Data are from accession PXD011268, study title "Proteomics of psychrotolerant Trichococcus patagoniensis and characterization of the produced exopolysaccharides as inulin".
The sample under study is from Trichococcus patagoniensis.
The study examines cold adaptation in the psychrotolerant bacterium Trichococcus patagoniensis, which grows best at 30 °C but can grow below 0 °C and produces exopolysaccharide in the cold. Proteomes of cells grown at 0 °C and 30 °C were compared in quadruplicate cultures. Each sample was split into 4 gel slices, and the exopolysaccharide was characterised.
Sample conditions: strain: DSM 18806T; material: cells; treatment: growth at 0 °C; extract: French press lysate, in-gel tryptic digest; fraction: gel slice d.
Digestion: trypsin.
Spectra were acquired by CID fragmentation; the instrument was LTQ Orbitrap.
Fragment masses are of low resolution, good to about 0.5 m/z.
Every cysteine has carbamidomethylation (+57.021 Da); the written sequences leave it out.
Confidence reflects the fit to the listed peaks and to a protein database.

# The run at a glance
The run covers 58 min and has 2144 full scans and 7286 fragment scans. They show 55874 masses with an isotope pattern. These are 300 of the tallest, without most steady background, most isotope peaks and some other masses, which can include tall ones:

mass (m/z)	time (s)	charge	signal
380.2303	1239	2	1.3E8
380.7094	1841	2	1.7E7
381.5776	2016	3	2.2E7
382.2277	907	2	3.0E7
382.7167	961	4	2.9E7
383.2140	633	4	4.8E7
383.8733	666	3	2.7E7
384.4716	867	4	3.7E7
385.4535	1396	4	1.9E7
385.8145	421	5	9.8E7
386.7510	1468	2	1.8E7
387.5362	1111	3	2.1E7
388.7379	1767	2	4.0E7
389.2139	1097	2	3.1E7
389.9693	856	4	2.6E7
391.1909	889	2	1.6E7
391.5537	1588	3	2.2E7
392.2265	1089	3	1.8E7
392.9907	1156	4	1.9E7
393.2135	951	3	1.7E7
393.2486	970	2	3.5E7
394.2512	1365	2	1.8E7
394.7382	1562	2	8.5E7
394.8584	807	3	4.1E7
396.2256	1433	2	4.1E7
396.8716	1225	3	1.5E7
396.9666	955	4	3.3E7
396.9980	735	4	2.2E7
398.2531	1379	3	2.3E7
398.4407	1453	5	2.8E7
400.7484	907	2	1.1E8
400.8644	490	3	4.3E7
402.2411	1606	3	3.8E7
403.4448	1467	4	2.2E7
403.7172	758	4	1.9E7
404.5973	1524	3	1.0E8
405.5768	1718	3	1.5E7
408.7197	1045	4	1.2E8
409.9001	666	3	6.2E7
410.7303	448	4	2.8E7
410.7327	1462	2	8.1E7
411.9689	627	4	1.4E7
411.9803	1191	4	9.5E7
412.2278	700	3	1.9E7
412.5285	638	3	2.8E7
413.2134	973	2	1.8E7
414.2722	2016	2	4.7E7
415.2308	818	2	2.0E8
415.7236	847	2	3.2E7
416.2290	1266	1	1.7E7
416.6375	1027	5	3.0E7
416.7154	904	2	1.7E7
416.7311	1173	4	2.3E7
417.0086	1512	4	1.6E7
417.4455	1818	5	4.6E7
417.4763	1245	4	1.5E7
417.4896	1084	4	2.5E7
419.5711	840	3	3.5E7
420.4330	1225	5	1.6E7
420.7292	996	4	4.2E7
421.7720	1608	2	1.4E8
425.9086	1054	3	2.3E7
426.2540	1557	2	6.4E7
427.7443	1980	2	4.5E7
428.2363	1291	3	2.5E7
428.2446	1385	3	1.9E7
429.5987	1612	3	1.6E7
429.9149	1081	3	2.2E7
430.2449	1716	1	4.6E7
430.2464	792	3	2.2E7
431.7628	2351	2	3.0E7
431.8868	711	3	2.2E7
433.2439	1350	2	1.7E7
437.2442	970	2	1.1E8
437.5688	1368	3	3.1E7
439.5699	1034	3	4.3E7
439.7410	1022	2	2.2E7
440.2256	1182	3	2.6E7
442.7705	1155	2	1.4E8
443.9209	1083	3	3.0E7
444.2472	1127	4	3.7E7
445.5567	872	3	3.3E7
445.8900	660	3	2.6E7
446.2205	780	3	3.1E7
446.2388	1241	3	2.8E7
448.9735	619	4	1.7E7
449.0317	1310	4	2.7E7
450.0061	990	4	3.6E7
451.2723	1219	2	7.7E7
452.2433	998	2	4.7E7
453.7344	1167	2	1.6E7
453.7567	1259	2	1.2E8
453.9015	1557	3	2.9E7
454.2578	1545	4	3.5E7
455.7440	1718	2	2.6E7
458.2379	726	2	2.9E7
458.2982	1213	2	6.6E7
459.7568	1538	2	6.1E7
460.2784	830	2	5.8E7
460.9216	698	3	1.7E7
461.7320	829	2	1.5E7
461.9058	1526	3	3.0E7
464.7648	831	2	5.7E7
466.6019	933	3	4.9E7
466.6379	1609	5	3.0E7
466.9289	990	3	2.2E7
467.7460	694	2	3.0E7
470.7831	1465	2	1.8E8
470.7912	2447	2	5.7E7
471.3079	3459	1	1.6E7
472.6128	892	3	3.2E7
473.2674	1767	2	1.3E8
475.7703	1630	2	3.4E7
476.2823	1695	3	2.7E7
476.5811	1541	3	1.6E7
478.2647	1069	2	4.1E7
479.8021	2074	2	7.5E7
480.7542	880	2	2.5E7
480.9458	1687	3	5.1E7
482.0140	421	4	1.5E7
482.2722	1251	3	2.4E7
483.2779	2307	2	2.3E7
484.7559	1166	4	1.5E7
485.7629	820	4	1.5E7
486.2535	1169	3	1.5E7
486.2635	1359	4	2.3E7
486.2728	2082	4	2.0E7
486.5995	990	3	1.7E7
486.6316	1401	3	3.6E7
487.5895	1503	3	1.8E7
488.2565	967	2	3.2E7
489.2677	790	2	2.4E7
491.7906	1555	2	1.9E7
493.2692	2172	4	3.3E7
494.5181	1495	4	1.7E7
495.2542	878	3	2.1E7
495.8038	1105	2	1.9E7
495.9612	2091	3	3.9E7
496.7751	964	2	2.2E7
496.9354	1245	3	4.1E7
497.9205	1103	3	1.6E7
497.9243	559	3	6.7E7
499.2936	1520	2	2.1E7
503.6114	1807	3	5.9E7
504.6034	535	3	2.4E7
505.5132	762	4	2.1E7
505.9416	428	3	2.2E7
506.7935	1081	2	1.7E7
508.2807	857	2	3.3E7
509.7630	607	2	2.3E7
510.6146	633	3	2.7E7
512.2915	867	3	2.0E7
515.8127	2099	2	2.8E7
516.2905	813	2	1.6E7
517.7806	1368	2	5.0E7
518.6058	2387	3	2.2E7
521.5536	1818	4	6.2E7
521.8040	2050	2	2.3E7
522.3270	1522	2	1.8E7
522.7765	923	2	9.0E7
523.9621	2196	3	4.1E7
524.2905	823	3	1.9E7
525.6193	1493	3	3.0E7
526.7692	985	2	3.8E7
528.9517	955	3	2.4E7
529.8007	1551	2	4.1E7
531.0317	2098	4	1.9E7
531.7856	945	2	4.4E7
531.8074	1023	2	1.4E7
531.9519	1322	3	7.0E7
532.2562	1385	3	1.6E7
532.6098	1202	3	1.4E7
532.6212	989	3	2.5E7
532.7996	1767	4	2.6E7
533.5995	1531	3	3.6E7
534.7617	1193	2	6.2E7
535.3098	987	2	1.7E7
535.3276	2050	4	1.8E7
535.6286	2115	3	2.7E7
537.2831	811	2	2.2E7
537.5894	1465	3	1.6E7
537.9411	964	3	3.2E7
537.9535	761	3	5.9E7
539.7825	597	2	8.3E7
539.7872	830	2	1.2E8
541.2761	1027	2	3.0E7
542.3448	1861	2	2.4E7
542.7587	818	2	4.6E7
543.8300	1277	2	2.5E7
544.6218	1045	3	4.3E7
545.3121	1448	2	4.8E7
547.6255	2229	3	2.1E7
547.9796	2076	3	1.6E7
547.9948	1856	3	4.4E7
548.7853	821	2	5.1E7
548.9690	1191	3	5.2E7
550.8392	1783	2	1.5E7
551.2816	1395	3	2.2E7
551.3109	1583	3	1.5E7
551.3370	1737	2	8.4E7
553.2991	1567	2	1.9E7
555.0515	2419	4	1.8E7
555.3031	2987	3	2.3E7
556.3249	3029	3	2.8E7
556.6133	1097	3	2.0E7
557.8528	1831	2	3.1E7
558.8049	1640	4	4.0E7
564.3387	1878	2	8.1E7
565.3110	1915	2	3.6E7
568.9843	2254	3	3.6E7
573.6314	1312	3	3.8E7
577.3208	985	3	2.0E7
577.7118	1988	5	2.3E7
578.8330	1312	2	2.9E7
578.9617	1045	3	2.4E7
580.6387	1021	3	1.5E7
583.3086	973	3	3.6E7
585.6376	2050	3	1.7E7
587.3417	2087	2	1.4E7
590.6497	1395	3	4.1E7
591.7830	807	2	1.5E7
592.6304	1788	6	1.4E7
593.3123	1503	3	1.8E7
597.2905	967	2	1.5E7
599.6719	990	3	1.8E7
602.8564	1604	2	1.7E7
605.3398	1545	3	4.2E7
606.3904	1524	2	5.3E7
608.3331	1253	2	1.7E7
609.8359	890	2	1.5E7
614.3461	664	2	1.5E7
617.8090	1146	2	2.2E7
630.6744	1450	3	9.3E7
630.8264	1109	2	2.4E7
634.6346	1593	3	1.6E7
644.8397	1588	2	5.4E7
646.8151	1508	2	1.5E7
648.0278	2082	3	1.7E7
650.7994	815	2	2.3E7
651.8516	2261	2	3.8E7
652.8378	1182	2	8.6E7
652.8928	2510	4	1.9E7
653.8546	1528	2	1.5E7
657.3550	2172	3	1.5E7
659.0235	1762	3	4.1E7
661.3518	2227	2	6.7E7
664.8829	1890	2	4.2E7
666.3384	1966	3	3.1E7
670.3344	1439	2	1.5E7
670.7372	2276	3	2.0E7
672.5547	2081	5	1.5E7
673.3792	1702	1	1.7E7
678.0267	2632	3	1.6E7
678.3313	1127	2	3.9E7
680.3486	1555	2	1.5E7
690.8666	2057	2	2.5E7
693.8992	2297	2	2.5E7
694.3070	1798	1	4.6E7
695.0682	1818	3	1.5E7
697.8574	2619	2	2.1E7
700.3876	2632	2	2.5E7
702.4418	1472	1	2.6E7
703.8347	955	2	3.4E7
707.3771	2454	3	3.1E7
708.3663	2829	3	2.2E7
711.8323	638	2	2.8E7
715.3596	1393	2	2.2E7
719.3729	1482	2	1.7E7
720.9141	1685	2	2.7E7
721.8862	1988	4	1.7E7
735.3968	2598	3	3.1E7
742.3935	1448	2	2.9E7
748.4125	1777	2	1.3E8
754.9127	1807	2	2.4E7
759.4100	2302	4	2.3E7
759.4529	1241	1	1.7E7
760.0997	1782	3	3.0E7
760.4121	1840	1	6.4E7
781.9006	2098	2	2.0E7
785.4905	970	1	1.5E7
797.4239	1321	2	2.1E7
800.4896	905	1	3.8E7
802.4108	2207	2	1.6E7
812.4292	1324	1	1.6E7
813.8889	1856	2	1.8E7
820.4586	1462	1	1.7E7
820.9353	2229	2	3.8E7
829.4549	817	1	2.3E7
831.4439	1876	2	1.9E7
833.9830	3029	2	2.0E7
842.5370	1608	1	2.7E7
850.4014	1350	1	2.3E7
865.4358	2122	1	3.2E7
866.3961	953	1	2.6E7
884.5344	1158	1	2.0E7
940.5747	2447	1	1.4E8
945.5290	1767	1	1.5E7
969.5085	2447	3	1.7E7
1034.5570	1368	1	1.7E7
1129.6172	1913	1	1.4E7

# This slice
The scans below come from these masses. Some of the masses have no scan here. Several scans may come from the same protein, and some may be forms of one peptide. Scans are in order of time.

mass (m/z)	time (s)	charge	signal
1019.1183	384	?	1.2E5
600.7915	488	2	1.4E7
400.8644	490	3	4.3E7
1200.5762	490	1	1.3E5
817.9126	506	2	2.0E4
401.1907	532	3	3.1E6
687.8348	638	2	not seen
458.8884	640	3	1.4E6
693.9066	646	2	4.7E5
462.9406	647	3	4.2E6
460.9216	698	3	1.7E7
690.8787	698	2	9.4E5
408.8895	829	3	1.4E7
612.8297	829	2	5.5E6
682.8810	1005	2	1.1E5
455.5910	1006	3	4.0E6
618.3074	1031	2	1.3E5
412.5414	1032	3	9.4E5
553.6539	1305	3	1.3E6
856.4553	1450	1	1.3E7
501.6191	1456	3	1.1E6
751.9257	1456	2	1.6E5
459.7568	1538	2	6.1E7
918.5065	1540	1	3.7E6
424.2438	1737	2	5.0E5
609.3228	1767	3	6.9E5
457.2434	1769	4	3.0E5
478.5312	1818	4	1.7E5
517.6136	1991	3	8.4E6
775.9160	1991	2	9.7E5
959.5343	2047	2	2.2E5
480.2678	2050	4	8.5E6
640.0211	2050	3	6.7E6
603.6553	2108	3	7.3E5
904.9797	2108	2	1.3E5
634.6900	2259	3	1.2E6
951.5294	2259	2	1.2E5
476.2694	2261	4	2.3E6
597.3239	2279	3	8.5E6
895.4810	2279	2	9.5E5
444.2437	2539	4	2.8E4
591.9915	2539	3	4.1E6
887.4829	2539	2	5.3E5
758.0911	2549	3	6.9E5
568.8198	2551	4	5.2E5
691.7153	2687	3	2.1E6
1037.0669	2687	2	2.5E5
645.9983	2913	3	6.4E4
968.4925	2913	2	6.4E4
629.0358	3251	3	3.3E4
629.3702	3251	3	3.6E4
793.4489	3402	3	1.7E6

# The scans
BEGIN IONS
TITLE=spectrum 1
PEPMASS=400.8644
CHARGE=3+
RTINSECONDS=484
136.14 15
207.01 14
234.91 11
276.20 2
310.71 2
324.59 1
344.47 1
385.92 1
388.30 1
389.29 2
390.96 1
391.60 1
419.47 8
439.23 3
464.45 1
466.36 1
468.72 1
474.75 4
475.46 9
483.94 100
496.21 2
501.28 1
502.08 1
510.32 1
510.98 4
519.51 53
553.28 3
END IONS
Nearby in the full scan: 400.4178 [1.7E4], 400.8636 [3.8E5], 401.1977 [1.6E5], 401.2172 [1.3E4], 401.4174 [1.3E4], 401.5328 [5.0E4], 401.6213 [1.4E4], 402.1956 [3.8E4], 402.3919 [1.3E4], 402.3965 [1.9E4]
What it could be:
1. YAERQGGYTR - firm, 99%
Annotation: [(483.94, "y8^2+"), (519.51, "y9^2+"), (136.14, "Imm-Y"), (207.01, "a2"), (234.91, "b2"), (475.46, "y8-17^2+"), (419.47, "y7^2+"), (474.75, "y8-18^2+"), (553.28, "y5"), (439.23, "y3"), (496.21, "y4")]

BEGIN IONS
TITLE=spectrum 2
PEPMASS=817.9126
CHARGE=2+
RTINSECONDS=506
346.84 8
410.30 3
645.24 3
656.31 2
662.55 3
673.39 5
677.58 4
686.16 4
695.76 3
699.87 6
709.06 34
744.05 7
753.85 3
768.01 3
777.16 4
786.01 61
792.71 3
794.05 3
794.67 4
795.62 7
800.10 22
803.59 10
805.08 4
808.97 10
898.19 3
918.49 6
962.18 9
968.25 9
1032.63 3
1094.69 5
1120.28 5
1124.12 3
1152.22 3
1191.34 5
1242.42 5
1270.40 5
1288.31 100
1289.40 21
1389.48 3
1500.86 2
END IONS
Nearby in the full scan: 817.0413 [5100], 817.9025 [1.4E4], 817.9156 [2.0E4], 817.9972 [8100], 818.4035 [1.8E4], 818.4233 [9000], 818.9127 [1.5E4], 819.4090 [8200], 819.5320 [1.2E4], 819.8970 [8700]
What it could be:
1. M(ox)AKPASS(fo)SSAPTQTVK - tentative, 40%
2. M(ox)AKPAS(fo)SSSAPTQTVK - tentative, 40%
Positional isomers that this scan does not fully resolve.
Annotation (first sequence): [(1288.31, "y13 or b13"), (786.01, "b8-18"), (709.06, "y14^2+"), (808.97, "precursor-18^2+"), (962.18, "b10"), (346.84, "b3"), (673.39, "y6"), (1191.34, "y12"), (1120.28, "y11"), (1389.48, "b14")]

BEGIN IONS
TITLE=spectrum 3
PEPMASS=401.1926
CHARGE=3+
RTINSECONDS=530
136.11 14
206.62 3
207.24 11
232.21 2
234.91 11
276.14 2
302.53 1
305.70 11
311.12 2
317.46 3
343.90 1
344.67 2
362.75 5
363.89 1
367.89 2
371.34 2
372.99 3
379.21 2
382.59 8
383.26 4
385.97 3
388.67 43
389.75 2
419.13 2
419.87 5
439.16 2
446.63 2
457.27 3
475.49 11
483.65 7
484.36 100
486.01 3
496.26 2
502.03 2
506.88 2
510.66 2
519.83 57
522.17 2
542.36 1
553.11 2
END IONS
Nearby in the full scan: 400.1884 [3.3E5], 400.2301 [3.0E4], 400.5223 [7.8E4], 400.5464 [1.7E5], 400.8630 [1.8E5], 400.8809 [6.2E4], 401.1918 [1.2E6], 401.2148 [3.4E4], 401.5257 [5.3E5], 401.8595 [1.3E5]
Compared with scan 1, this peptide measures about 0.98 Da heavier. The peaks in common include scan 1's b2, y3, y4, y7^2+, y8^2+ and y9^2+.
What it could be:
1. YAERQ(deam)GGYTR - fair, 75%
Annotation: [(484.36, "y8^2+"), (519.83, "y9^2+"), (136.11, "Imm-Y"), (207.24, "a2"), (475.49, "y8-18^2+ or y8-17^2+"), (234.91, "b2"), (382.59, "b7^2+"), (419.87, "y7^2+"), (439.16, "y3"), (496.26, "y4"), (276.14, "y2")]

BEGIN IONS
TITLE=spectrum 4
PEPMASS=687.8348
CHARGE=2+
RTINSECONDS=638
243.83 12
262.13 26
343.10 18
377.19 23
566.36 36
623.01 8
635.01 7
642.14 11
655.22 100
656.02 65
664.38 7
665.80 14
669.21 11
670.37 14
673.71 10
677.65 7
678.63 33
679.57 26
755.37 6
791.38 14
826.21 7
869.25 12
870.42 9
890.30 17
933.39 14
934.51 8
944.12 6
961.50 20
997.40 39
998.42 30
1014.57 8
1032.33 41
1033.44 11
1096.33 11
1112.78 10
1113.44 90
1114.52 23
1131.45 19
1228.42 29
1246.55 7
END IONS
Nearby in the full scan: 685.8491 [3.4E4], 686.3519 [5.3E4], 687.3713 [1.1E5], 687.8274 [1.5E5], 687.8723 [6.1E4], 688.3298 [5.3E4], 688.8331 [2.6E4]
What it could be:
1. NEVAAVREEDDK - firm, 99%
Annotation: [(1113.44, "b10"), (1032.33, "y9"), (566.36, "y10^2+"), (678.63, "precursor-18^2+"), (1228.42, "b11"), (262.13, "y2"), (377.19, "y3"), (1114.52, "b10 isotope"), (961.50, "y8"), (1131.45, "y10"), (343.10, "b3"), (890.30, "y7"), (791.38, "y6"), (869.25, "b8"), (243.83, "b2"), (1096.33, "b10-17"), (1033.44, "y9 isotope"), (1014.57, "y9-18"), (635.01, "y5")]

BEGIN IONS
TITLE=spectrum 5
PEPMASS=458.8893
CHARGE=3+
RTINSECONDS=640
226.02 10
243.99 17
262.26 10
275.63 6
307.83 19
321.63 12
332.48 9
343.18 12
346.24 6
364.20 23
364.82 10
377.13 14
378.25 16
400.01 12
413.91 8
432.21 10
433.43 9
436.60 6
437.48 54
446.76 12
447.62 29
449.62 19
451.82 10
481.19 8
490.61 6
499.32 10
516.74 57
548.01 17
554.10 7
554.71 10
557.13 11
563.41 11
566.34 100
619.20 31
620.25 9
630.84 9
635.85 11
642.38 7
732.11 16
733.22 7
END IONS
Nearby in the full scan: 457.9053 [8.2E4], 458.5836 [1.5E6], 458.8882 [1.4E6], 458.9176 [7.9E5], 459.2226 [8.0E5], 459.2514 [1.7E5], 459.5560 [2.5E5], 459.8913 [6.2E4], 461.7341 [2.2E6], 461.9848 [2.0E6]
Same neutral mass as scan 4, at another charge and at about the same time. Recurring here: scan 4's b2, b3, y2, y3 and y10^2+.
What it could be:
1. NEVAAVREEDDK - firm, 99%
Annotation: [(566.34, "y10^2+"), (516.74, "y9^2+"), (243.99, "b2"), (377.13, "y3"), (343.18, "b3"), (262.26, "y2"), (226.02, "b2-18"), (630.84, "y11^2+"), (481.19, "y8^2+"), (436.60, "y7-18^2+")]

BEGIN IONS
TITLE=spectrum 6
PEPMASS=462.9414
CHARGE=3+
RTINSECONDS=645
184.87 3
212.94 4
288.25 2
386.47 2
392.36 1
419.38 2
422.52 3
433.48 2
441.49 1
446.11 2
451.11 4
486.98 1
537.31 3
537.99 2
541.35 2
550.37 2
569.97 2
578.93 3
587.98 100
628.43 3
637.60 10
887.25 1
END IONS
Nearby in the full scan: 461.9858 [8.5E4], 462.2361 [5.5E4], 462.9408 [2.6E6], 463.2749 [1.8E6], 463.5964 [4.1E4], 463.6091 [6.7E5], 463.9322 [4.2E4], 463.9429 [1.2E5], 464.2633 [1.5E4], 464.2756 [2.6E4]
What it could be:
1. IVTTEARAKEIR - firm, 99%
Annotation: [(587.98, "y10^2+"), (637.60, "y11^2+"), (212.94, "b2"), (422.52, "y7^2+"), (628.43, "y11-18^2+"), (537.31, "y9^2+"), (578.93, "y10-18^2+"), (541.35, "b10-18^2+"), (288.25, "y2")]

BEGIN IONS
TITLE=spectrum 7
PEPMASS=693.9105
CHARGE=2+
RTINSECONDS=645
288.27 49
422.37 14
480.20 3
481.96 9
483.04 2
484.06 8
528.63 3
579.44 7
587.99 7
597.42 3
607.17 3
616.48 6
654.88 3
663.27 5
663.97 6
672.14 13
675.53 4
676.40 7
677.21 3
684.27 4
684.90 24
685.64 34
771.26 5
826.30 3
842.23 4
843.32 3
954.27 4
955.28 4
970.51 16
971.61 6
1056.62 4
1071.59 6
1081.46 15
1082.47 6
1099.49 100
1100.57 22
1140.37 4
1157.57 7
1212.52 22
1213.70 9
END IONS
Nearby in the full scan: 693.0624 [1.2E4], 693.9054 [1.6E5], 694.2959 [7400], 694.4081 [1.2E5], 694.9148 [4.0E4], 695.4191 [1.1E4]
The same neutral mass as scan 6, in a different charge state and at about the same time. The peaks in common include scan 6's y2, y7^2+ and y10^2+.
What it could be:
1. IVTTEARAKEIR - firm, 99%
Annotation: [(1099.49, "b10"), (288.27, "y2"), (685.64, "precursor-17^2+"), (684.90, "precursor-18^2+"), (1100.57, "b10 isotope"), (1212.52, "b11"), (970.51, "b9"), (1081.46, "b10-18"), (422.37, "y7^2+"), (1213.70, "b11 isotope"), (1157.57, "y10-17"), (587.99, "y10^2+"), (616.48, "y5"), (971.61, "b9 isotope"), (1071.59, "a10"), (771.26, "b7"), (1056.62, "y9-17"), (842.23, "b8"), (826.30, "y7-17"), (597.42, "b6-18")]

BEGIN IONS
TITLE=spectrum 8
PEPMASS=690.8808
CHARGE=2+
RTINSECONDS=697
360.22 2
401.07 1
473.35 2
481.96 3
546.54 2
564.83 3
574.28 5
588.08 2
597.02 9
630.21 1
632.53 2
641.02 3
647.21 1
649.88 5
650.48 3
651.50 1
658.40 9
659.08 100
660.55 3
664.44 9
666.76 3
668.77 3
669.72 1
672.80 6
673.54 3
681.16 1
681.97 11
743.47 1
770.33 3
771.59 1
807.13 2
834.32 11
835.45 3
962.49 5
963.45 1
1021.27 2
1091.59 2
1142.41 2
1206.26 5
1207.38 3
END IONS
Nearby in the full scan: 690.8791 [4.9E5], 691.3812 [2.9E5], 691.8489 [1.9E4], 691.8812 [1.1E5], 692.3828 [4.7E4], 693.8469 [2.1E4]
What it could be:
1. STTEKM(ox)ITLGKR - firm, 99%
Annotation: [(681.97, "precursor-18^2+"), (834.32, "y7"), (597.02, "y10^2+"), (962.49, "y8"), (574.28, "y5"), (835.45, "y7 isotope"), (481.96, "y8^2+"), (360.22, "y3"), (807.13, "b7"), (1021.27, "b9"), (963.45, "y8 isotope")]

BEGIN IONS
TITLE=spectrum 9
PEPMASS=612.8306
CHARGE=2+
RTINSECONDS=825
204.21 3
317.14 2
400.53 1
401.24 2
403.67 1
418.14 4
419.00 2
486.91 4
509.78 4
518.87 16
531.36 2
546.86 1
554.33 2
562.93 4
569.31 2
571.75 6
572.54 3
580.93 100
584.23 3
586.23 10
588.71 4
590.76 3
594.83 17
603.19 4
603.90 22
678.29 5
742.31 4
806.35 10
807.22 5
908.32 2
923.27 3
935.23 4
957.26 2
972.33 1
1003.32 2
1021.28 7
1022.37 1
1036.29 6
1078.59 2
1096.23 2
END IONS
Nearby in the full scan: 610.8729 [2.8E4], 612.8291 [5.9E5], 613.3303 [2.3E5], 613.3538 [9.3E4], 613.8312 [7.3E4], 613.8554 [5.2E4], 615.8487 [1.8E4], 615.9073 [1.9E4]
Against scan 8, the neutral mass is about 156.10 Da lighter. Recurring here: that scan's b9. Moved by the same mass, divided by the ion's charge: that scan's y3 to 204.21 (y2 here), y5 to 418.14 (y4 here), y7 to 678.29 (y6 here), y8 to 806.35 (y7 here), y10^2+ to 518.87 (y9^2+ here).
What it could be:
1. STTEKM(ox)ITLGK - firm, 99%
Annotation: [(603.90, "precursor-18^2+"), (518.87, "y9^2+"), (806.35, "y7"), (1021.28, "b9"), (1036.29, "y9"), (678.29, "y6"), (935.23, "y8"), (418.14, "y4"), (204.21, "y2"), (569.31, "y10^2+"), (908.32, "b8"), (1078.59, "b10"), (317.14, "y3"), (1022.37, "b9 isotope")]

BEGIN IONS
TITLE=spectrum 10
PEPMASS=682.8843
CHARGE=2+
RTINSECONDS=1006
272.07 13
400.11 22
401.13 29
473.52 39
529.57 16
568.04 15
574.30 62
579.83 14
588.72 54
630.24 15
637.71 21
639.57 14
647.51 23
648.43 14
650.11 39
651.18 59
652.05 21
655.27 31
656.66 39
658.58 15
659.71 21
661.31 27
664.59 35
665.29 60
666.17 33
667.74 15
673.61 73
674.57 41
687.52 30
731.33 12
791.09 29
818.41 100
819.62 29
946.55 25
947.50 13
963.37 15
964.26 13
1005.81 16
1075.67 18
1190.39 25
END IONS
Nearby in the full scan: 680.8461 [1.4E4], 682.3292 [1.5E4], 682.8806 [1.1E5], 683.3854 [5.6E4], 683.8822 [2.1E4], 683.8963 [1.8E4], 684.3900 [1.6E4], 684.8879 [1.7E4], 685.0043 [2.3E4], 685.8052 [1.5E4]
Compared with scan 8, the neutral mass is about 15.99 Da lighter. Recurring here: that scan's y5. Shifted by that mass, divided by the ion's charge: scan 8's b7 to 791.09, y7 to 818.41, y8 to 946.55, y10^2+ to 588.72.
What it could be:
1. STTEKMITLGKR - firm, 99%
Annotation: [(818.41, "y7"), (673.61, "precursor-18^2+"), (574.30, "y5"), (588.72, "y10^2+"), (473.52, "y4 or y8^2+"), (687.52, "y6"), (401.13, "b4-18"), (791.09, "b7"), (661.31, "b6-17"), (946.55, "y8"), (1190.39, "b11"), (1075.67, "y9"), (579.83, "y10-18^2+"), (639.57, "y11^2+"), (947.50, "y8 isotope"), (272.07, "b3-18")]

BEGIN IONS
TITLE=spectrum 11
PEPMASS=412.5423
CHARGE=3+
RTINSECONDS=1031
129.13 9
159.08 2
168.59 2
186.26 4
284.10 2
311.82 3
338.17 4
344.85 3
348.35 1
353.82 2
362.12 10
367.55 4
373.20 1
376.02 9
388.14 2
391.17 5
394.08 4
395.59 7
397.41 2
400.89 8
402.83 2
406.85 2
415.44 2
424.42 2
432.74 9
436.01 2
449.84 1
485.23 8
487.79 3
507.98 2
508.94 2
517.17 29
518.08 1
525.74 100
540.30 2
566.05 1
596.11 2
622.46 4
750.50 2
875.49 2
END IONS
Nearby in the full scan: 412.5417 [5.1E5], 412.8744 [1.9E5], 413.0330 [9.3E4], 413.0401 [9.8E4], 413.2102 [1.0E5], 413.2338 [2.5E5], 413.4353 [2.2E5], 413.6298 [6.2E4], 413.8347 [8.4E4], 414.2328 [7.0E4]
What it could be:
1. GKWNQHFYR - firm, 99%
Annotation: [(525.74, "y7^2+"), (517.17, "y7-17^2+ or y7-18^2+"), (432.74, "y6^2+"), (376.02, "y5^2+"), (485.23, "y3"), (186.26, "b2"), (622.46, "y4"), (338.17, "y2"), (311.82, "y4^2+"), (406.85, "precursor-18^3+"), (750.50, "y5")]

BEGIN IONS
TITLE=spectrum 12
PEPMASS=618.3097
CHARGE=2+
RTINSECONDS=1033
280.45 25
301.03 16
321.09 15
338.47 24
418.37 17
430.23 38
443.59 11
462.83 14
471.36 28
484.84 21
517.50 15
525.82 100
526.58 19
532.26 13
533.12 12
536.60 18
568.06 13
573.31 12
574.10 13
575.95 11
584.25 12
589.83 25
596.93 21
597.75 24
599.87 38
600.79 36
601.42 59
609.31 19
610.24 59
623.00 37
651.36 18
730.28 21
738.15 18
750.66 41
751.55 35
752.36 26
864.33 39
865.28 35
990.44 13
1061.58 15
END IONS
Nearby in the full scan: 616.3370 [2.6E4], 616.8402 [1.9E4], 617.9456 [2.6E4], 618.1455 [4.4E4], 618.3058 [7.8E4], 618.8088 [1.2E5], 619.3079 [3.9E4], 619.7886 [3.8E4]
Same neutral mass as scan 11, in a different charge state and at about the same time. The peaks in common include scan 11's y2, y5 and y7^2+.
What it could be:
1. GKWNQHFYR - firm, 99%
Annotation: [(525.82, "y7^2+"), (750.66, "y5"), (864.33, "y6"), (338.47, "y2"), (609.31, "precursor-18^2+"), (1061.58, "b8")]

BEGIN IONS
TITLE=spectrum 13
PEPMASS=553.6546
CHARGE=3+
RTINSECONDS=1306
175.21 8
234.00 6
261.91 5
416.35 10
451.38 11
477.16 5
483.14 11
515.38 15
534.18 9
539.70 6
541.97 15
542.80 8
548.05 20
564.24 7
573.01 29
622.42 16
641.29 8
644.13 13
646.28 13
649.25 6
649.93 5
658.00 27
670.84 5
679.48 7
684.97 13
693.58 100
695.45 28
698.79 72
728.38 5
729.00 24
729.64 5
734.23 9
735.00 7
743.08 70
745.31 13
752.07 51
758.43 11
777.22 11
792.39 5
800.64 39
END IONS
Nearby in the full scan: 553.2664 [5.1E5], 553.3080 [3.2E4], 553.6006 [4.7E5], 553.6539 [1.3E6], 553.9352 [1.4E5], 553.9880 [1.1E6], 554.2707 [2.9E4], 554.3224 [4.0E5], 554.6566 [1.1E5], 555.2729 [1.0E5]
What it could be:
1. RLAAAYVRNEVAAVR - firm, 99%
Annotation: [(693.58, "b13^2+"), (743.08, "b14^2+"), (752.07, "y14^2+"), (573.01, "b10^2+"), (695.45, "y13^2+"), (658.00, "b12^2+"), (622.42, "b11^2+"), (515.38, "y5"), (646.28, "b6"), (745.31, "b7"), (644.13, "y6"), (758.43, "y7"), (483.14, "b5"), (451.38, "b8^2+"), (416.35, "y4"), (175.21, "y1"), (728.38, "b7-17")]

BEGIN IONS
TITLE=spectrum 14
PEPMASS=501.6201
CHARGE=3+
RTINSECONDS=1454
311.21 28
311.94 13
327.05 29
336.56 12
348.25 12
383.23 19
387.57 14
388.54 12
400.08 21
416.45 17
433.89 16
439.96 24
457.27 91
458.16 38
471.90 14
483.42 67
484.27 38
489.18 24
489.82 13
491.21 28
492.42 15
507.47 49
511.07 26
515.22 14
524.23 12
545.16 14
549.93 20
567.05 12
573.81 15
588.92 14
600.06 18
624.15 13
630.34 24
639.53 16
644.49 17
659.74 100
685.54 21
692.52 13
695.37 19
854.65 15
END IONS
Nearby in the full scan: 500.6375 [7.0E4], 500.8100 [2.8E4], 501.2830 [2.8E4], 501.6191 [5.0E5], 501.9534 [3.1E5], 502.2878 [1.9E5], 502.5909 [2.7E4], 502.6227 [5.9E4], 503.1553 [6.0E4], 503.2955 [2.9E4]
Compared with scan 13, this peptide measures about 156.10 Da lighter. Recurring here: scan 13's y4, y5, y6 and y13^2+.
What it could be:
1. LAAAYVRNEVAAVR - firm, 99%
Annotation: [(659.74, "y12^2+"), (507.47, "y9^2+"), (695.37, "y13^2+"), (416.45, "y4"), (644.49, "y6"), (515.22, "y5"), (588.92, "y10^2+")]

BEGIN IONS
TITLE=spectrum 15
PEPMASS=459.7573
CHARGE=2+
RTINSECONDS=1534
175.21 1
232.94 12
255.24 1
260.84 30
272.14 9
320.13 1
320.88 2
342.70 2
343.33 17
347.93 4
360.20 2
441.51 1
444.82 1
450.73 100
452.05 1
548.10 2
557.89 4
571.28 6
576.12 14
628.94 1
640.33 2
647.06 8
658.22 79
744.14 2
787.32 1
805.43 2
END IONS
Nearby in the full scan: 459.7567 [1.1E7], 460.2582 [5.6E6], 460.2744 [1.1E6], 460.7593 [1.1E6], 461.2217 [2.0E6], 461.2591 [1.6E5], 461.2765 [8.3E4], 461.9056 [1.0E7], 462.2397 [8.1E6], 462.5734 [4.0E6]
What it could be:
1. LFSDIAPR - firm, 99%
Annotation: [(450.73, "precursor-18^2+"), (658.22, "y6"), (260.84, "b2"), (343.33, "y3"), (576.12, "b5"), (232.94, "a2"), (272.14, "y2"), (647.06, "b6"), (571.28, "y5"), (347.93, "b3"), (805.43, "y7"), (640.33, "y6-18")]

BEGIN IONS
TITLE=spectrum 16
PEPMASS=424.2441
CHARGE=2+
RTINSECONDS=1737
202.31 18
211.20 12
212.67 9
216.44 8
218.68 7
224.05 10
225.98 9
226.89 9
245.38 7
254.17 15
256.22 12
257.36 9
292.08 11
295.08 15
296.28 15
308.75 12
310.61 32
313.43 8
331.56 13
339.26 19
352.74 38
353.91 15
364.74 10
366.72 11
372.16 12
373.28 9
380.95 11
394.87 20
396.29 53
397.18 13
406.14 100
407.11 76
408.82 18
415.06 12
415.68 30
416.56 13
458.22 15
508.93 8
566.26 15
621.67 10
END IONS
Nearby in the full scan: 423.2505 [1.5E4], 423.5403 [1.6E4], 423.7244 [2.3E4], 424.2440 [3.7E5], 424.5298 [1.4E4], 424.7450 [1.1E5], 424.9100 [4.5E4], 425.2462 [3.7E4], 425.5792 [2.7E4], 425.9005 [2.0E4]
What it could be: unassigned

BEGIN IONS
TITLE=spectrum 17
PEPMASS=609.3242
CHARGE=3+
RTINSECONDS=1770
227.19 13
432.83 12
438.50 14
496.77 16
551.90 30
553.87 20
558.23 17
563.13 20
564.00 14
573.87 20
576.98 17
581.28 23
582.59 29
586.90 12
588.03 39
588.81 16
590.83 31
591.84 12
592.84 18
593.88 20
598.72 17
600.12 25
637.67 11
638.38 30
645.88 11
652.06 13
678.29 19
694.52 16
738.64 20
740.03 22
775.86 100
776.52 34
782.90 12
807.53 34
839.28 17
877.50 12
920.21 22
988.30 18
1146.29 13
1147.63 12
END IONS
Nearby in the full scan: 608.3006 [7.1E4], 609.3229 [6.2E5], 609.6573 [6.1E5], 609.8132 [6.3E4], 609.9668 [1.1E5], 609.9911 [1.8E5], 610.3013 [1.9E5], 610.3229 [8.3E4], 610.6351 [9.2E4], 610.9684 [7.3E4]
What it could be:
1. M(ox)KYIKPELEDIQFR - firm, 99%
Annotation: [(775.86, "y12^2+"), (807.53, "y6"), (551.90, "b4"), (920.21, "y7"), (563.13, "y4"), (573.87, "y9^2+"), (678.29, "y5"), (694.52, "y11^2+"), (1146.29, "y9"), (637.67, "y10^2+")]

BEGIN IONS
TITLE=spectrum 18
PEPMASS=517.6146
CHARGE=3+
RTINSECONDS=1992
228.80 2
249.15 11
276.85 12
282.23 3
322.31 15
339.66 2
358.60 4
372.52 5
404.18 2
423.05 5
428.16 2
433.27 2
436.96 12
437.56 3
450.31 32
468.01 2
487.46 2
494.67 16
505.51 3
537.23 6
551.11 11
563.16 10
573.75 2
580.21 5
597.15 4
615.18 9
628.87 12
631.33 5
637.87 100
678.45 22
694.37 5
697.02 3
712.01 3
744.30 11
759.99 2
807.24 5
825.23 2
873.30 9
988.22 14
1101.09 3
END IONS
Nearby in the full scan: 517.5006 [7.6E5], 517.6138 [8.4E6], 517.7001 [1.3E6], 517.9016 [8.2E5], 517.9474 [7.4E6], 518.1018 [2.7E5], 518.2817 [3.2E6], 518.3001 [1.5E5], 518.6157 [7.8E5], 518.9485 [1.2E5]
Compared with scan 17, this peptide measures about 275.13 Da lighter. Shared peaks include scan 17's y4, y5, y6, y10^2+ and y11^2+. Moved by the same mass: scan 17's b4 to 276.85 (b2 here).
What it could be:
1. YIKPELEDIQFR - firm, 99%
Annotation: [(637.87, "y10^2+"), (450.31, "y3"), (678.45, "y5"), (494.67, "b8^2+"), (322.31, "y2"), (988.22, "b8"), (436.96, "b7^2+"), (628.87, "y10-18^2+"), (276.85, "b2"), (249.15, "a2"), (744.30, "b6"), (551.11, "b9^2+"), (563.16, "y4"), (615.18, "b10^2+"), (873.30, "b7"), (372.52, "b6^2+"), (694.37, "y11^2+"), (807.24, "y6"), (631.33, "b5"), (282.23, "y4^2+"), (339.66, "y5^2+")]

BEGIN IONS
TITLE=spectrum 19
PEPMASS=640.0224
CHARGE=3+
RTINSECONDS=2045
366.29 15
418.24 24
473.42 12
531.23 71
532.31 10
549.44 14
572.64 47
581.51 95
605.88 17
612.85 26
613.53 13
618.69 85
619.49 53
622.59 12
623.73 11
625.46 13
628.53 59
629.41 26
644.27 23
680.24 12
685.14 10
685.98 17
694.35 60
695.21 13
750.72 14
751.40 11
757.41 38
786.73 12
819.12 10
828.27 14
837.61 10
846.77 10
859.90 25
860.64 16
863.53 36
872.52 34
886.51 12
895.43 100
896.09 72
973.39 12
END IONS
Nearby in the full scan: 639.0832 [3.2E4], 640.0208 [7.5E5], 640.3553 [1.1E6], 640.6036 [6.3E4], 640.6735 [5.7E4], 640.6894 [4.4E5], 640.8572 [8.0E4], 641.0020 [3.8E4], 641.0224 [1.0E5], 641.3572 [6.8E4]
What it could be:
1. KAM(ox)LRDLTTDLLINER - firm, 99%
Annotation: [(895.43, "y15^2+"), (581.51, "b10^2+"), (531.23, "y4"), (694.35, "b12^2+"), (757.41, "y6"), (863.53, "b15-18^2+"), (872.52, "y7 or b15^2+"), (859.90, "y14^2+"), (418.24, "y3"), (644.27, "y5"), (366.29, "b6^2+"), (973.39, "y8"), (473.42, "b8^2+"), (786.73, "y13^2+"), (751.40, "b13^2+"), (532.31, "y4 isotope")]

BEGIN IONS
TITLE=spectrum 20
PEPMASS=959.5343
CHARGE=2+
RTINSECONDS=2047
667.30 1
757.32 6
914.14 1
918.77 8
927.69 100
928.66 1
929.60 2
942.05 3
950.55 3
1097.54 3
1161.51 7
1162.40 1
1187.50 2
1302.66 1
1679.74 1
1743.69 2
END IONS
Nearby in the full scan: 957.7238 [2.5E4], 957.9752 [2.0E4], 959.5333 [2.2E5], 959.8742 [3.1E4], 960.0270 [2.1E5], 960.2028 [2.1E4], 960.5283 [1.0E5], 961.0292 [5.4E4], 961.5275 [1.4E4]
What it could be:
1. KAM(ox)LRDLTTDLLINER - good, 90%
Annotation: [(927.69, "b8-18"), (1161.51, "b10"), (757.32, "y6"), (950.55, "precursor-18^2+"), (1187.50, "y10"), (1743.69, "b15"), (928.66, "b8-18 isotope"), (1162.40, "b10 isotope")]

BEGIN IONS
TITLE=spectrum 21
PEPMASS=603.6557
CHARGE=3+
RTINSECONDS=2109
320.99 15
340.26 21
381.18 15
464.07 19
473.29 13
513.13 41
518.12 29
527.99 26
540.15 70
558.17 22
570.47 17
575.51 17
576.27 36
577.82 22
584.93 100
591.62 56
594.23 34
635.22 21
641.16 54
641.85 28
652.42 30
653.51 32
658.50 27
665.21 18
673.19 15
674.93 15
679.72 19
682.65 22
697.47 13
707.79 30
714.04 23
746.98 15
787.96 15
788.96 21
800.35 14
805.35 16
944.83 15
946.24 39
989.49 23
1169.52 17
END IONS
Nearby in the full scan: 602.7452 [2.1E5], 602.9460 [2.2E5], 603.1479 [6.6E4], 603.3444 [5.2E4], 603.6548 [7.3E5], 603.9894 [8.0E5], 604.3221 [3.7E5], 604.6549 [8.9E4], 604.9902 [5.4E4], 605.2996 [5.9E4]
What it could be:
1. KALNLPSDESLIM(ox)FSK - good, 90%
Annotation: [(584.93, "b11^2+"), (540.15, "b5"), (641.16, "y5"), (641.85, "b12^2+"), (527.99, "y4 or b10^2+"), (577.82, "y10-18^2+"), (635.22, "y11^2+"), (805.35, "y14^2+"), (320.99, "y5^2+"), (381.18, "y3")]

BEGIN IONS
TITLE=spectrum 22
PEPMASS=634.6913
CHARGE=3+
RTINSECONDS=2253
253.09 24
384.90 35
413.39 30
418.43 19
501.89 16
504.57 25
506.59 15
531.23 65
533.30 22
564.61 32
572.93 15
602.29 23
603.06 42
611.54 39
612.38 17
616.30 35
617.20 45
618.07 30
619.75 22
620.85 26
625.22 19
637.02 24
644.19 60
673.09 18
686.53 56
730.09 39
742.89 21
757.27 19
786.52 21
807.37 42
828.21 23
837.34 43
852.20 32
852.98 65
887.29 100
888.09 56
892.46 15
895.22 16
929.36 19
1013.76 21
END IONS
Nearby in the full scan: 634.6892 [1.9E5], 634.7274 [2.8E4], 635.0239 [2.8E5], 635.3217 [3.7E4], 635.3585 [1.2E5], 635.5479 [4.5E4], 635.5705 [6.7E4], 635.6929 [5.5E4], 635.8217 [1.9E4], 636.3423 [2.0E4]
Compared with scan 19, this peptide measures about 15.99 Da lighter. Recurring here: that scan's y4, y5, y6 and y13^2+. Shifted by that mass, divided by the ion's charge: scan 19's b12^2+ to 686.53, y14^2+ to 852.20, y15^2+ to 887.29.
What it could be:
1. KAMLRDLTTDLLINER - firm, 99%
Annotation: [(887.29, "y15^2+"), (531.23, "y4"), (644.19, "y5"), (686.53, "b12^2+"), (730.09, "y12^2+"), (852.20, "y14^2+"), (620.85, "b11-18^2+"), (828.21, "b7"), (742.89, "b13^2+"), (786.52, "y13^2+"), (929.36, "b8"), (757.27, "y6"), (506.59, "b9-18^2+")]

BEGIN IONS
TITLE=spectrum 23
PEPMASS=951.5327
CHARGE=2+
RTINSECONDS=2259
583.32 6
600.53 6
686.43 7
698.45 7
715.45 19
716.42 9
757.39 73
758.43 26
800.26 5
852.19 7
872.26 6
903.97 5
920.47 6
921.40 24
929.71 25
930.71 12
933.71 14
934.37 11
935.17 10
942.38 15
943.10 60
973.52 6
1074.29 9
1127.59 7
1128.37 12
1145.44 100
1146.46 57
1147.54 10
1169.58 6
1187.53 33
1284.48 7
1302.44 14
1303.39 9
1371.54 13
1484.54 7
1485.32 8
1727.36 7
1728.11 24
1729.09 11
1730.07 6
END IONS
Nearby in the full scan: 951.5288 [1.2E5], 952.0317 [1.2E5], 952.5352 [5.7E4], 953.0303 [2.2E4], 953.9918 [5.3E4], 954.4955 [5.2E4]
Same neutral mass as scan 22, in a different charge state and at about the same time. Recurring here: scan 22's b12^2+, y6 and y14^2+.
What it could be:
1. KAMLRDLTTDLLINER - firm, 99%
Annotation: [(1145.44, "b10"), (757.39, "y6"), (1146.46, "b10 isotope"), (1187.53, "y10"), (758.43, "y6 isotope"), (715.45, "b6"), (942.38, "precursor-18^2+"), (1302.44, "y11"), (1371.54, "b12"), (1128.37, "b10-17"), (1303.39, "y11 isotope"), (716.42, "b6 isotope"), (1074.29, "y9"), (1284.48, "y11-18"), (1127.59, "b10-18"), (1484.54, "b13"), (852.19, "y14^2+"), (686.43, "b12^2+"), (698.45, "b6-17"), (1169.58, "y10-18"), (973.52, "y8"), (872.26, "y7"), (583.32, "b5-17")]

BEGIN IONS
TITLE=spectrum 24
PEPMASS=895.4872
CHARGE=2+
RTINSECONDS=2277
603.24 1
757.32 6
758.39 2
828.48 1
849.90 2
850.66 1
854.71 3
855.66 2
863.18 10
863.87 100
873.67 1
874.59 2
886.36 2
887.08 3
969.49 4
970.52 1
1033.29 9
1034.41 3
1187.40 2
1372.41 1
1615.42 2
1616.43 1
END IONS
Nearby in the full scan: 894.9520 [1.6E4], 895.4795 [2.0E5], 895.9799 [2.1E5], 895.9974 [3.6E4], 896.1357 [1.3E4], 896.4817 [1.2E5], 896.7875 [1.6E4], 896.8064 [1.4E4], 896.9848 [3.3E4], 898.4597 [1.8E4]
What it could be:
1. AM(ox)LRDLTTDLLINER - good, 90%
Annotation: [(1033.29, "b9"), (757.32, "y6"), (1034.41, "b9 isotope"), (887.08, "precursor-17^2+"), (758.39, "y6 isotope")]

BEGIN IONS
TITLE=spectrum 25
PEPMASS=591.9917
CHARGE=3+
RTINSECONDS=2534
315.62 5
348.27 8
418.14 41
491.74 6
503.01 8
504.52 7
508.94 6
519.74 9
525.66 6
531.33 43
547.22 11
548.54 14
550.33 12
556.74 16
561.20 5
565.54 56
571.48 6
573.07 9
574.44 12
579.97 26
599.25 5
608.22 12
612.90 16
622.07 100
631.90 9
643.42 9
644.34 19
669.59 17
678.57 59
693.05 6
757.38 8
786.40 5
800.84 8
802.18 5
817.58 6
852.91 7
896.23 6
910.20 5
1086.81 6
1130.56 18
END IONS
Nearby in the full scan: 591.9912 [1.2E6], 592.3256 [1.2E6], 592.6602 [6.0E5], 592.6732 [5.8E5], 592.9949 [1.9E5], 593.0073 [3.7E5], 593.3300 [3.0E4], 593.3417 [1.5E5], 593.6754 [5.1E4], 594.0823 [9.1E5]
Relative to scan 22, the neutral mass is about 128.10 Da lighter. Shared peaks include scan 22's y4, y5, y6 and y13^2+. Moved by the same mass, divided by the ion's charge: scan 22's b12^2+ to 622.07 (b11^2+ here), b13^2+ to 678.57 (b12^2+ here).
What it could be:
1. AMLRDLTTDLLINER - good, 90%
Annotation: [(622.07, "b11^2+"), (678.57, "b12^2+"), (565.54, "b10^2+"), (531.33, "y4"), (418.14, "y3"), (644.34, "y5"), (1130.56, "b10"), (556.74, "b10-18^2+"), (800.84, "b14^2+"), (757.38, "y6"), (786.40, "y13^2+")]

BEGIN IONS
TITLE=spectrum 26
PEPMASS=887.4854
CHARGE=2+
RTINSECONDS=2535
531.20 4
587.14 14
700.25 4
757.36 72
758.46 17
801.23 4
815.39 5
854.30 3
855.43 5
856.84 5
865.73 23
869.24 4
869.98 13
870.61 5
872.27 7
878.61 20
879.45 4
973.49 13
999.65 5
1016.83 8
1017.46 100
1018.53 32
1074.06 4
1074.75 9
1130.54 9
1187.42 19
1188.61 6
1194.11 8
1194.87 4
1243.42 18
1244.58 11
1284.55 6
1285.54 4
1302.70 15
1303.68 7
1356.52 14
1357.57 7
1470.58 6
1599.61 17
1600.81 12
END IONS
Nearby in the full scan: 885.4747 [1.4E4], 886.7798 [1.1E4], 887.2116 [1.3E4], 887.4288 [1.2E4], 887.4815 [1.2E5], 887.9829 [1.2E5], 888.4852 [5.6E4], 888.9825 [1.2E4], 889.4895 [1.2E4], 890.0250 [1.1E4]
The same neutral mass as scan 25, in a different charge state and at about the same time. Shared peaks include scan 25's b10, y4 and y6.
What it could be:
1. AMLRDLTTDLLINER - firm, 99%
Annotation: [(1017.46, "b9"), (757.36, "y6"), (1018.53, "b9 isotope"), (878.61, "precursor-18^2+"), (1187.42, "y10"), (1243.42, "b11"), (758.46, "y6 isotope"), (1599.61, "b14"), (1302.70, "y11"), (587.14, "b5"), (1356.52, "b12"), (973.49, "y8"), (1244.58, "b11 isotope"), (1130.54, "b10"), (1357.57, "b12 isotope"), (872.27, "y7"), (1303.68, "y11 isotope"), (1284.55, "y11-18"), (1470.58, "b13"), (1188.61, "y10 isotope"), (855.43, "y7-17"), (531.20, "y4"), (801.23, "b7"), (700.25, "b6"), (854.30, "y7-18")]

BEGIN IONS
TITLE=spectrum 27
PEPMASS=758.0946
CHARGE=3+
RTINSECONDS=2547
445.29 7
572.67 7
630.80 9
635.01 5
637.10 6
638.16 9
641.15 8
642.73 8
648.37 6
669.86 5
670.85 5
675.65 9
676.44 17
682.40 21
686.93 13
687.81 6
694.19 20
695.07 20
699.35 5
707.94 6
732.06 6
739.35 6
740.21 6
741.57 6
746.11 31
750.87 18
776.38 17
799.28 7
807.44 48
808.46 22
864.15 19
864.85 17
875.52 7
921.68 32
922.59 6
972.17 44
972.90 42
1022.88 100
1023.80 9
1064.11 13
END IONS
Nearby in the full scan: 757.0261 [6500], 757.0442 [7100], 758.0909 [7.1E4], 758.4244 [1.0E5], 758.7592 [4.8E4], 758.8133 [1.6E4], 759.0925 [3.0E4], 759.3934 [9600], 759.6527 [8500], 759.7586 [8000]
What it could be:
1. DLTTDLLINERIVTTEARAK - firm, 99%
Annotation: [(1022.88, "y18^2+"), (807.44, "y14^2+"), (972.17, "y17^2+"), (921.68, "y16^2+"), (682.40, "y18^3+"), (694.19, "y12^2+"), (864.15, "y15^2+"), (750.87, "y13^2+"), (776.38, "y7"), (642.73, "b11^2+ or y17-18^3+"), (875.52, "y8"), (445.29, "y4"), (699.35, "b12^2+")]

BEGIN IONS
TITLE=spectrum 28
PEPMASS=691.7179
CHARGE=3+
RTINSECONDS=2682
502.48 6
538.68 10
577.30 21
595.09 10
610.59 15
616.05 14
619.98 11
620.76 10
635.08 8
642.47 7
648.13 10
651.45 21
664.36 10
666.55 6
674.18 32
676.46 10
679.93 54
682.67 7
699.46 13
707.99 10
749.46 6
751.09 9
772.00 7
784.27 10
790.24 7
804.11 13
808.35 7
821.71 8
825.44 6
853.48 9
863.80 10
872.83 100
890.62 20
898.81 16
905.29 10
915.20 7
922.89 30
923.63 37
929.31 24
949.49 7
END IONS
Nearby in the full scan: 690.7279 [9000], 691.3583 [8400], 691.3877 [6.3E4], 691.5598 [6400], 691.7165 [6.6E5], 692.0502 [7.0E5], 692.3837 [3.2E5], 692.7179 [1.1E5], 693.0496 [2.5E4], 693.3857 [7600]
Compared with scan 27, this peptide measures about 199.13 Da lighter. Moved by the same mass, divided by the ion's charge: that scan's y7 to 577.30 (y5 here), y8 to 676.46 (y6 here), y12^2+ to 595.09 (y10^2+ here), y13^2+ to 651.45 (y11^2+ here), y14^2+ to 707.99 (y12^2+ here).
What it could be:
1. DLTTDLLINERIVTTEAR - firm, 99%
Annotation: [(872.83, "y15^2+"), (922.89, "y16^2+"), (651.45, "y11^2+"), (577.30, "y5"), (595.09, "y10^2+"), (707.99, "y12^2+"), (676.46, "y6")]

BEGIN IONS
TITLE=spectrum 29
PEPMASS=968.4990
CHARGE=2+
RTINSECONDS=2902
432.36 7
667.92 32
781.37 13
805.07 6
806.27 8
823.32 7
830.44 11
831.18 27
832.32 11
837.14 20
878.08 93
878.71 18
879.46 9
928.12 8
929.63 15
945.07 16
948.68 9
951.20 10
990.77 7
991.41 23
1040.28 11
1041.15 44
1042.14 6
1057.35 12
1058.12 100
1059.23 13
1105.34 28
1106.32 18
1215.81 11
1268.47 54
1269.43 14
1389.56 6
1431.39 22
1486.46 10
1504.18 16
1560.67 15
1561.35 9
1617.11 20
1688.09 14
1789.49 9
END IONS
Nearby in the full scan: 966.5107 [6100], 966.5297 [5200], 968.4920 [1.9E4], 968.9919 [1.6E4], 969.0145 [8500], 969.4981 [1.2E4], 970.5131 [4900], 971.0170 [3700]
What it could be:
1. DFIEYYNLPYSVIATK - firm, 99%
Annotation: [(1058.12, "b8"), (878.08, "y8"), (1268.47, "y11"), (1041.15, "b8-17"), (667.92, "b5"), (1105.34, "y10"), (831.18, "b6"), (991.41, "y9"), (1431.39, "y12"), (837.14, "y14^2+"), (1106.32, "y10 isotope"), (945.07, "b7"), (1560.67, "y13"), (1269.43, "y11 isotope"), (1059.23, "b8 isotope"), (781.37, "y7"), (832.32, "b6 isotope"), (1040.28, "b8-18"), (1486.46, "b12-18"), (1789.49, "b15"), (928.12, "b7-17"), (1042.14, "b8-17 isotope")]

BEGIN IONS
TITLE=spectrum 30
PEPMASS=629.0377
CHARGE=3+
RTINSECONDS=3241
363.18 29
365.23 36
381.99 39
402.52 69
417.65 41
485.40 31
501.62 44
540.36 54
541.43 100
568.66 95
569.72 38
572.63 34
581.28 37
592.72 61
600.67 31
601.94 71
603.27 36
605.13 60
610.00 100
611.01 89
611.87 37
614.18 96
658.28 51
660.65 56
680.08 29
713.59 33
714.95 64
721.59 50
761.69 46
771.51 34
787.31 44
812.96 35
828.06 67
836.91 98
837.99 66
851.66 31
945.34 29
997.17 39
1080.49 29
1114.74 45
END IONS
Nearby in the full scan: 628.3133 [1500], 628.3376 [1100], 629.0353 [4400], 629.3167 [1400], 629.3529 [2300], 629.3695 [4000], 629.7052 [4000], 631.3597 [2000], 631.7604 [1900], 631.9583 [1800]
What it could be:
1. IVVQSALQKLFSDIAPR - good, 90%
Annotation: [(836.91, "y15^2+"), (658.28, "y6"), (1080.49, "b10"), (680.08, "y12^2+")]

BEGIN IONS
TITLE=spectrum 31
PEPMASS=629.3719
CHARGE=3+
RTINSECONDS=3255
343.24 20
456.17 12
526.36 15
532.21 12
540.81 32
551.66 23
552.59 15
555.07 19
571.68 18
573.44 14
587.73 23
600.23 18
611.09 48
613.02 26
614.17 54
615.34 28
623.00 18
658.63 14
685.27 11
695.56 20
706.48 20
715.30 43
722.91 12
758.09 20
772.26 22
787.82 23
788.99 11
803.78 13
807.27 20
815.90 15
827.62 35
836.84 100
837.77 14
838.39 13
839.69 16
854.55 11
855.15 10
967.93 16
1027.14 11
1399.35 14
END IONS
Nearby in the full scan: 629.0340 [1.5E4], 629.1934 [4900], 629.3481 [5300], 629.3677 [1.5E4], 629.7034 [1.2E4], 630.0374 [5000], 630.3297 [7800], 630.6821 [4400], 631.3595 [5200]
What it could be:
1. IVVQSALQKLFSDIAPR with an M+1 precursor - firm, 99%
Annotation: [(836.84, "y15^2+"), (614.17, "b11^2+"), (540.81, "b10^2+"), (787.82, "y14^2+"), (772.26, "b14^2+"), (343.24, "y3"), (571.68, "y5"), (839.69, "b8"), (967.93, "b9"), (658.63, "y6"), (532.21, "b10-18^2+")]

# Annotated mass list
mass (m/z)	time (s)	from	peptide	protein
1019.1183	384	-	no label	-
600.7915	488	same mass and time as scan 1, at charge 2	YAERQGGYTR	rplQ
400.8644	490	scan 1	YAERQGGYTR	rplQ
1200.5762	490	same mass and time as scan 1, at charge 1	YAERQGGYTR	rplQ
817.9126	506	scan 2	M(ox)AKPASS(fo)SSAPTQTVK (site uncertain)	yidC
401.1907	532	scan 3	YAERQ(deam)GGYTR (uncertain)	rplQ, if the peptide is right
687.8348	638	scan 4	NEVAAVREEDDK	rplQ
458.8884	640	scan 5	NEVAAVREEDDK	rplQ
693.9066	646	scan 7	IVTTEARAKEIR	rplQ
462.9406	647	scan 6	IVTTEARAKEIR	rplQ
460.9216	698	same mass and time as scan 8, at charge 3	STTEKM(ox)ITLGKR	rplQ
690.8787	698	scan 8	STTEKM(ox)ITLGKR	rplQ
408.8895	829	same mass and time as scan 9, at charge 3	STTEKM(ox)ITLGK	rplQ
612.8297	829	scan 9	STTEKM(ox)ITLGK	rplQ
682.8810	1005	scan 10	STTEKMITLGKR	rplQ
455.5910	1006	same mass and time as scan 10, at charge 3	STTEKMITLGKR	rplQ
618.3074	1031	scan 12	GKWNQHFYR	engB
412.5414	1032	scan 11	GKWNQHFYR	engB
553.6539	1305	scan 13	RLAAAYVRNEVAAVR	rplQ
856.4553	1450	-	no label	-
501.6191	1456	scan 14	LAAAYVRNEVAAVR	rplQ
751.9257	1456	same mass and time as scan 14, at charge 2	LAAAYVRNEVAAVR	rplQ
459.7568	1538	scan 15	LFSDIAPR	rplQ
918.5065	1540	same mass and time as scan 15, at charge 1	LFSDIAPR	rplQ
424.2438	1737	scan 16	no label	-
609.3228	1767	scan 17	M(ox)KYIKPELEDIQFR	yidC
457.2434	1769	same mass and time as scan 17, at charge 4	M(ox)KYIKPELEDIQFR	yidC
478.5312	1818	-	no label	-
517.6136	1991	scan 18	YIKPELEDIQFR	yidC
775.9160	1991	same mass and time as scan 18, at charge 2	YIKPELEDIQFR	yidC
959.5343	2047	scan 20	KAM(ox)LRDLTTDLLINER	rplQ
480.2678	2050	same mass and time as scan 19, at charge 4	KAM(ox)LRDLTTDLLINER	rplQ
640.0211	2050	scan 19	KAM(ox)LRDLTTDLLINER	rplQ
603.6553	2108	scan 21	KALNLPSDESLIM(ox)FSK	engB
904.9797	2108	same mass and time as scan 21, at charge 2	KALNLPSDESLIM(ox)FSK	engB
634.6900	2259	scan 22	KAMLRDLTTDLLINER	rplQ
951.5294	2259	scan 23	KAMLRDLTTDLLINER	rplQ
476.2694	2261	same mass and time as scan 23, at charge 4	KAMLRDLTTDLLINER	rplQ
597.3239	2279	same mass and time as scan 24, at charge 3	AM(ox)LRDLTTDLLINER	rplQ
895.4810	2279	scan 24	AM(ox)LRDLTTDLLINER	rplQ
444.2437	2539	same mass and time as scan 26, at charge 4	AMLRDLTTDLLINER	rplQ
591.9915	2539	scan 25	AMLRDLTTDLLINER	rplQ
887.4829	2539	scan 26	AMLRDLTTDLLINER	rplQ
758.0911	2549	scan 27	DLTTDLLINERIVTTEARAK	rplQ
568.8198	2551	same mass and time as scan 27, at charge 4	DLTTDLLINERIVTTEARAK	rplQ
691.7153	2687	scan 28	DLTTDLLINERIVTTEAR	rplQ
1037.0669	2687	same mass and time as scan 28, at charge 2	DLTTDLLINERIVTTEAR	rplQ
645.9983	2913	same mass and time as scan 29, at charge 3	DFIEYYNLPYSVIATK	engB
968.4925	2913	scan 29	DFIEYYNLPYSVIATK	engB
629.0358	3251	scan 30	IVVQSALQKLFSDIAPR	rplQ
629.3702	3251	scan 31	IVVQSALQKLFSDIAPR with an M+1 precursor	rplQ
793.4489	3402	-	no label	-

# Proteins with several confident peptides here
- Scans 1, 4, 5, 6, 7, 8, 9, 10, 13, 14, 15, 19, 20, 22, 23, 24, 25, 26, 27, 28, 30 and 31: 13 peptides of Large ribosomal subunit protein bL17 (rplQ, A0A2T5IP66). These scans cover residues 14-53 and 60-106 of its 126 residues. Scan 3 may belong here too.
- Scans 2, 17 and 18: 3 peptides of Membrane protein insertase YidC (yidC, A0A2T5ILF0). These scans cover residues 93-106 and 274-289 of its 312 residues.
- Scans 11, 12, 21 and 29: 3 peptides of Probable GTP-binding protein EngB (engB, A0A2T5ILL3). These scans cover residues 128-143, 150-158 and 161-176 of its 202 residues.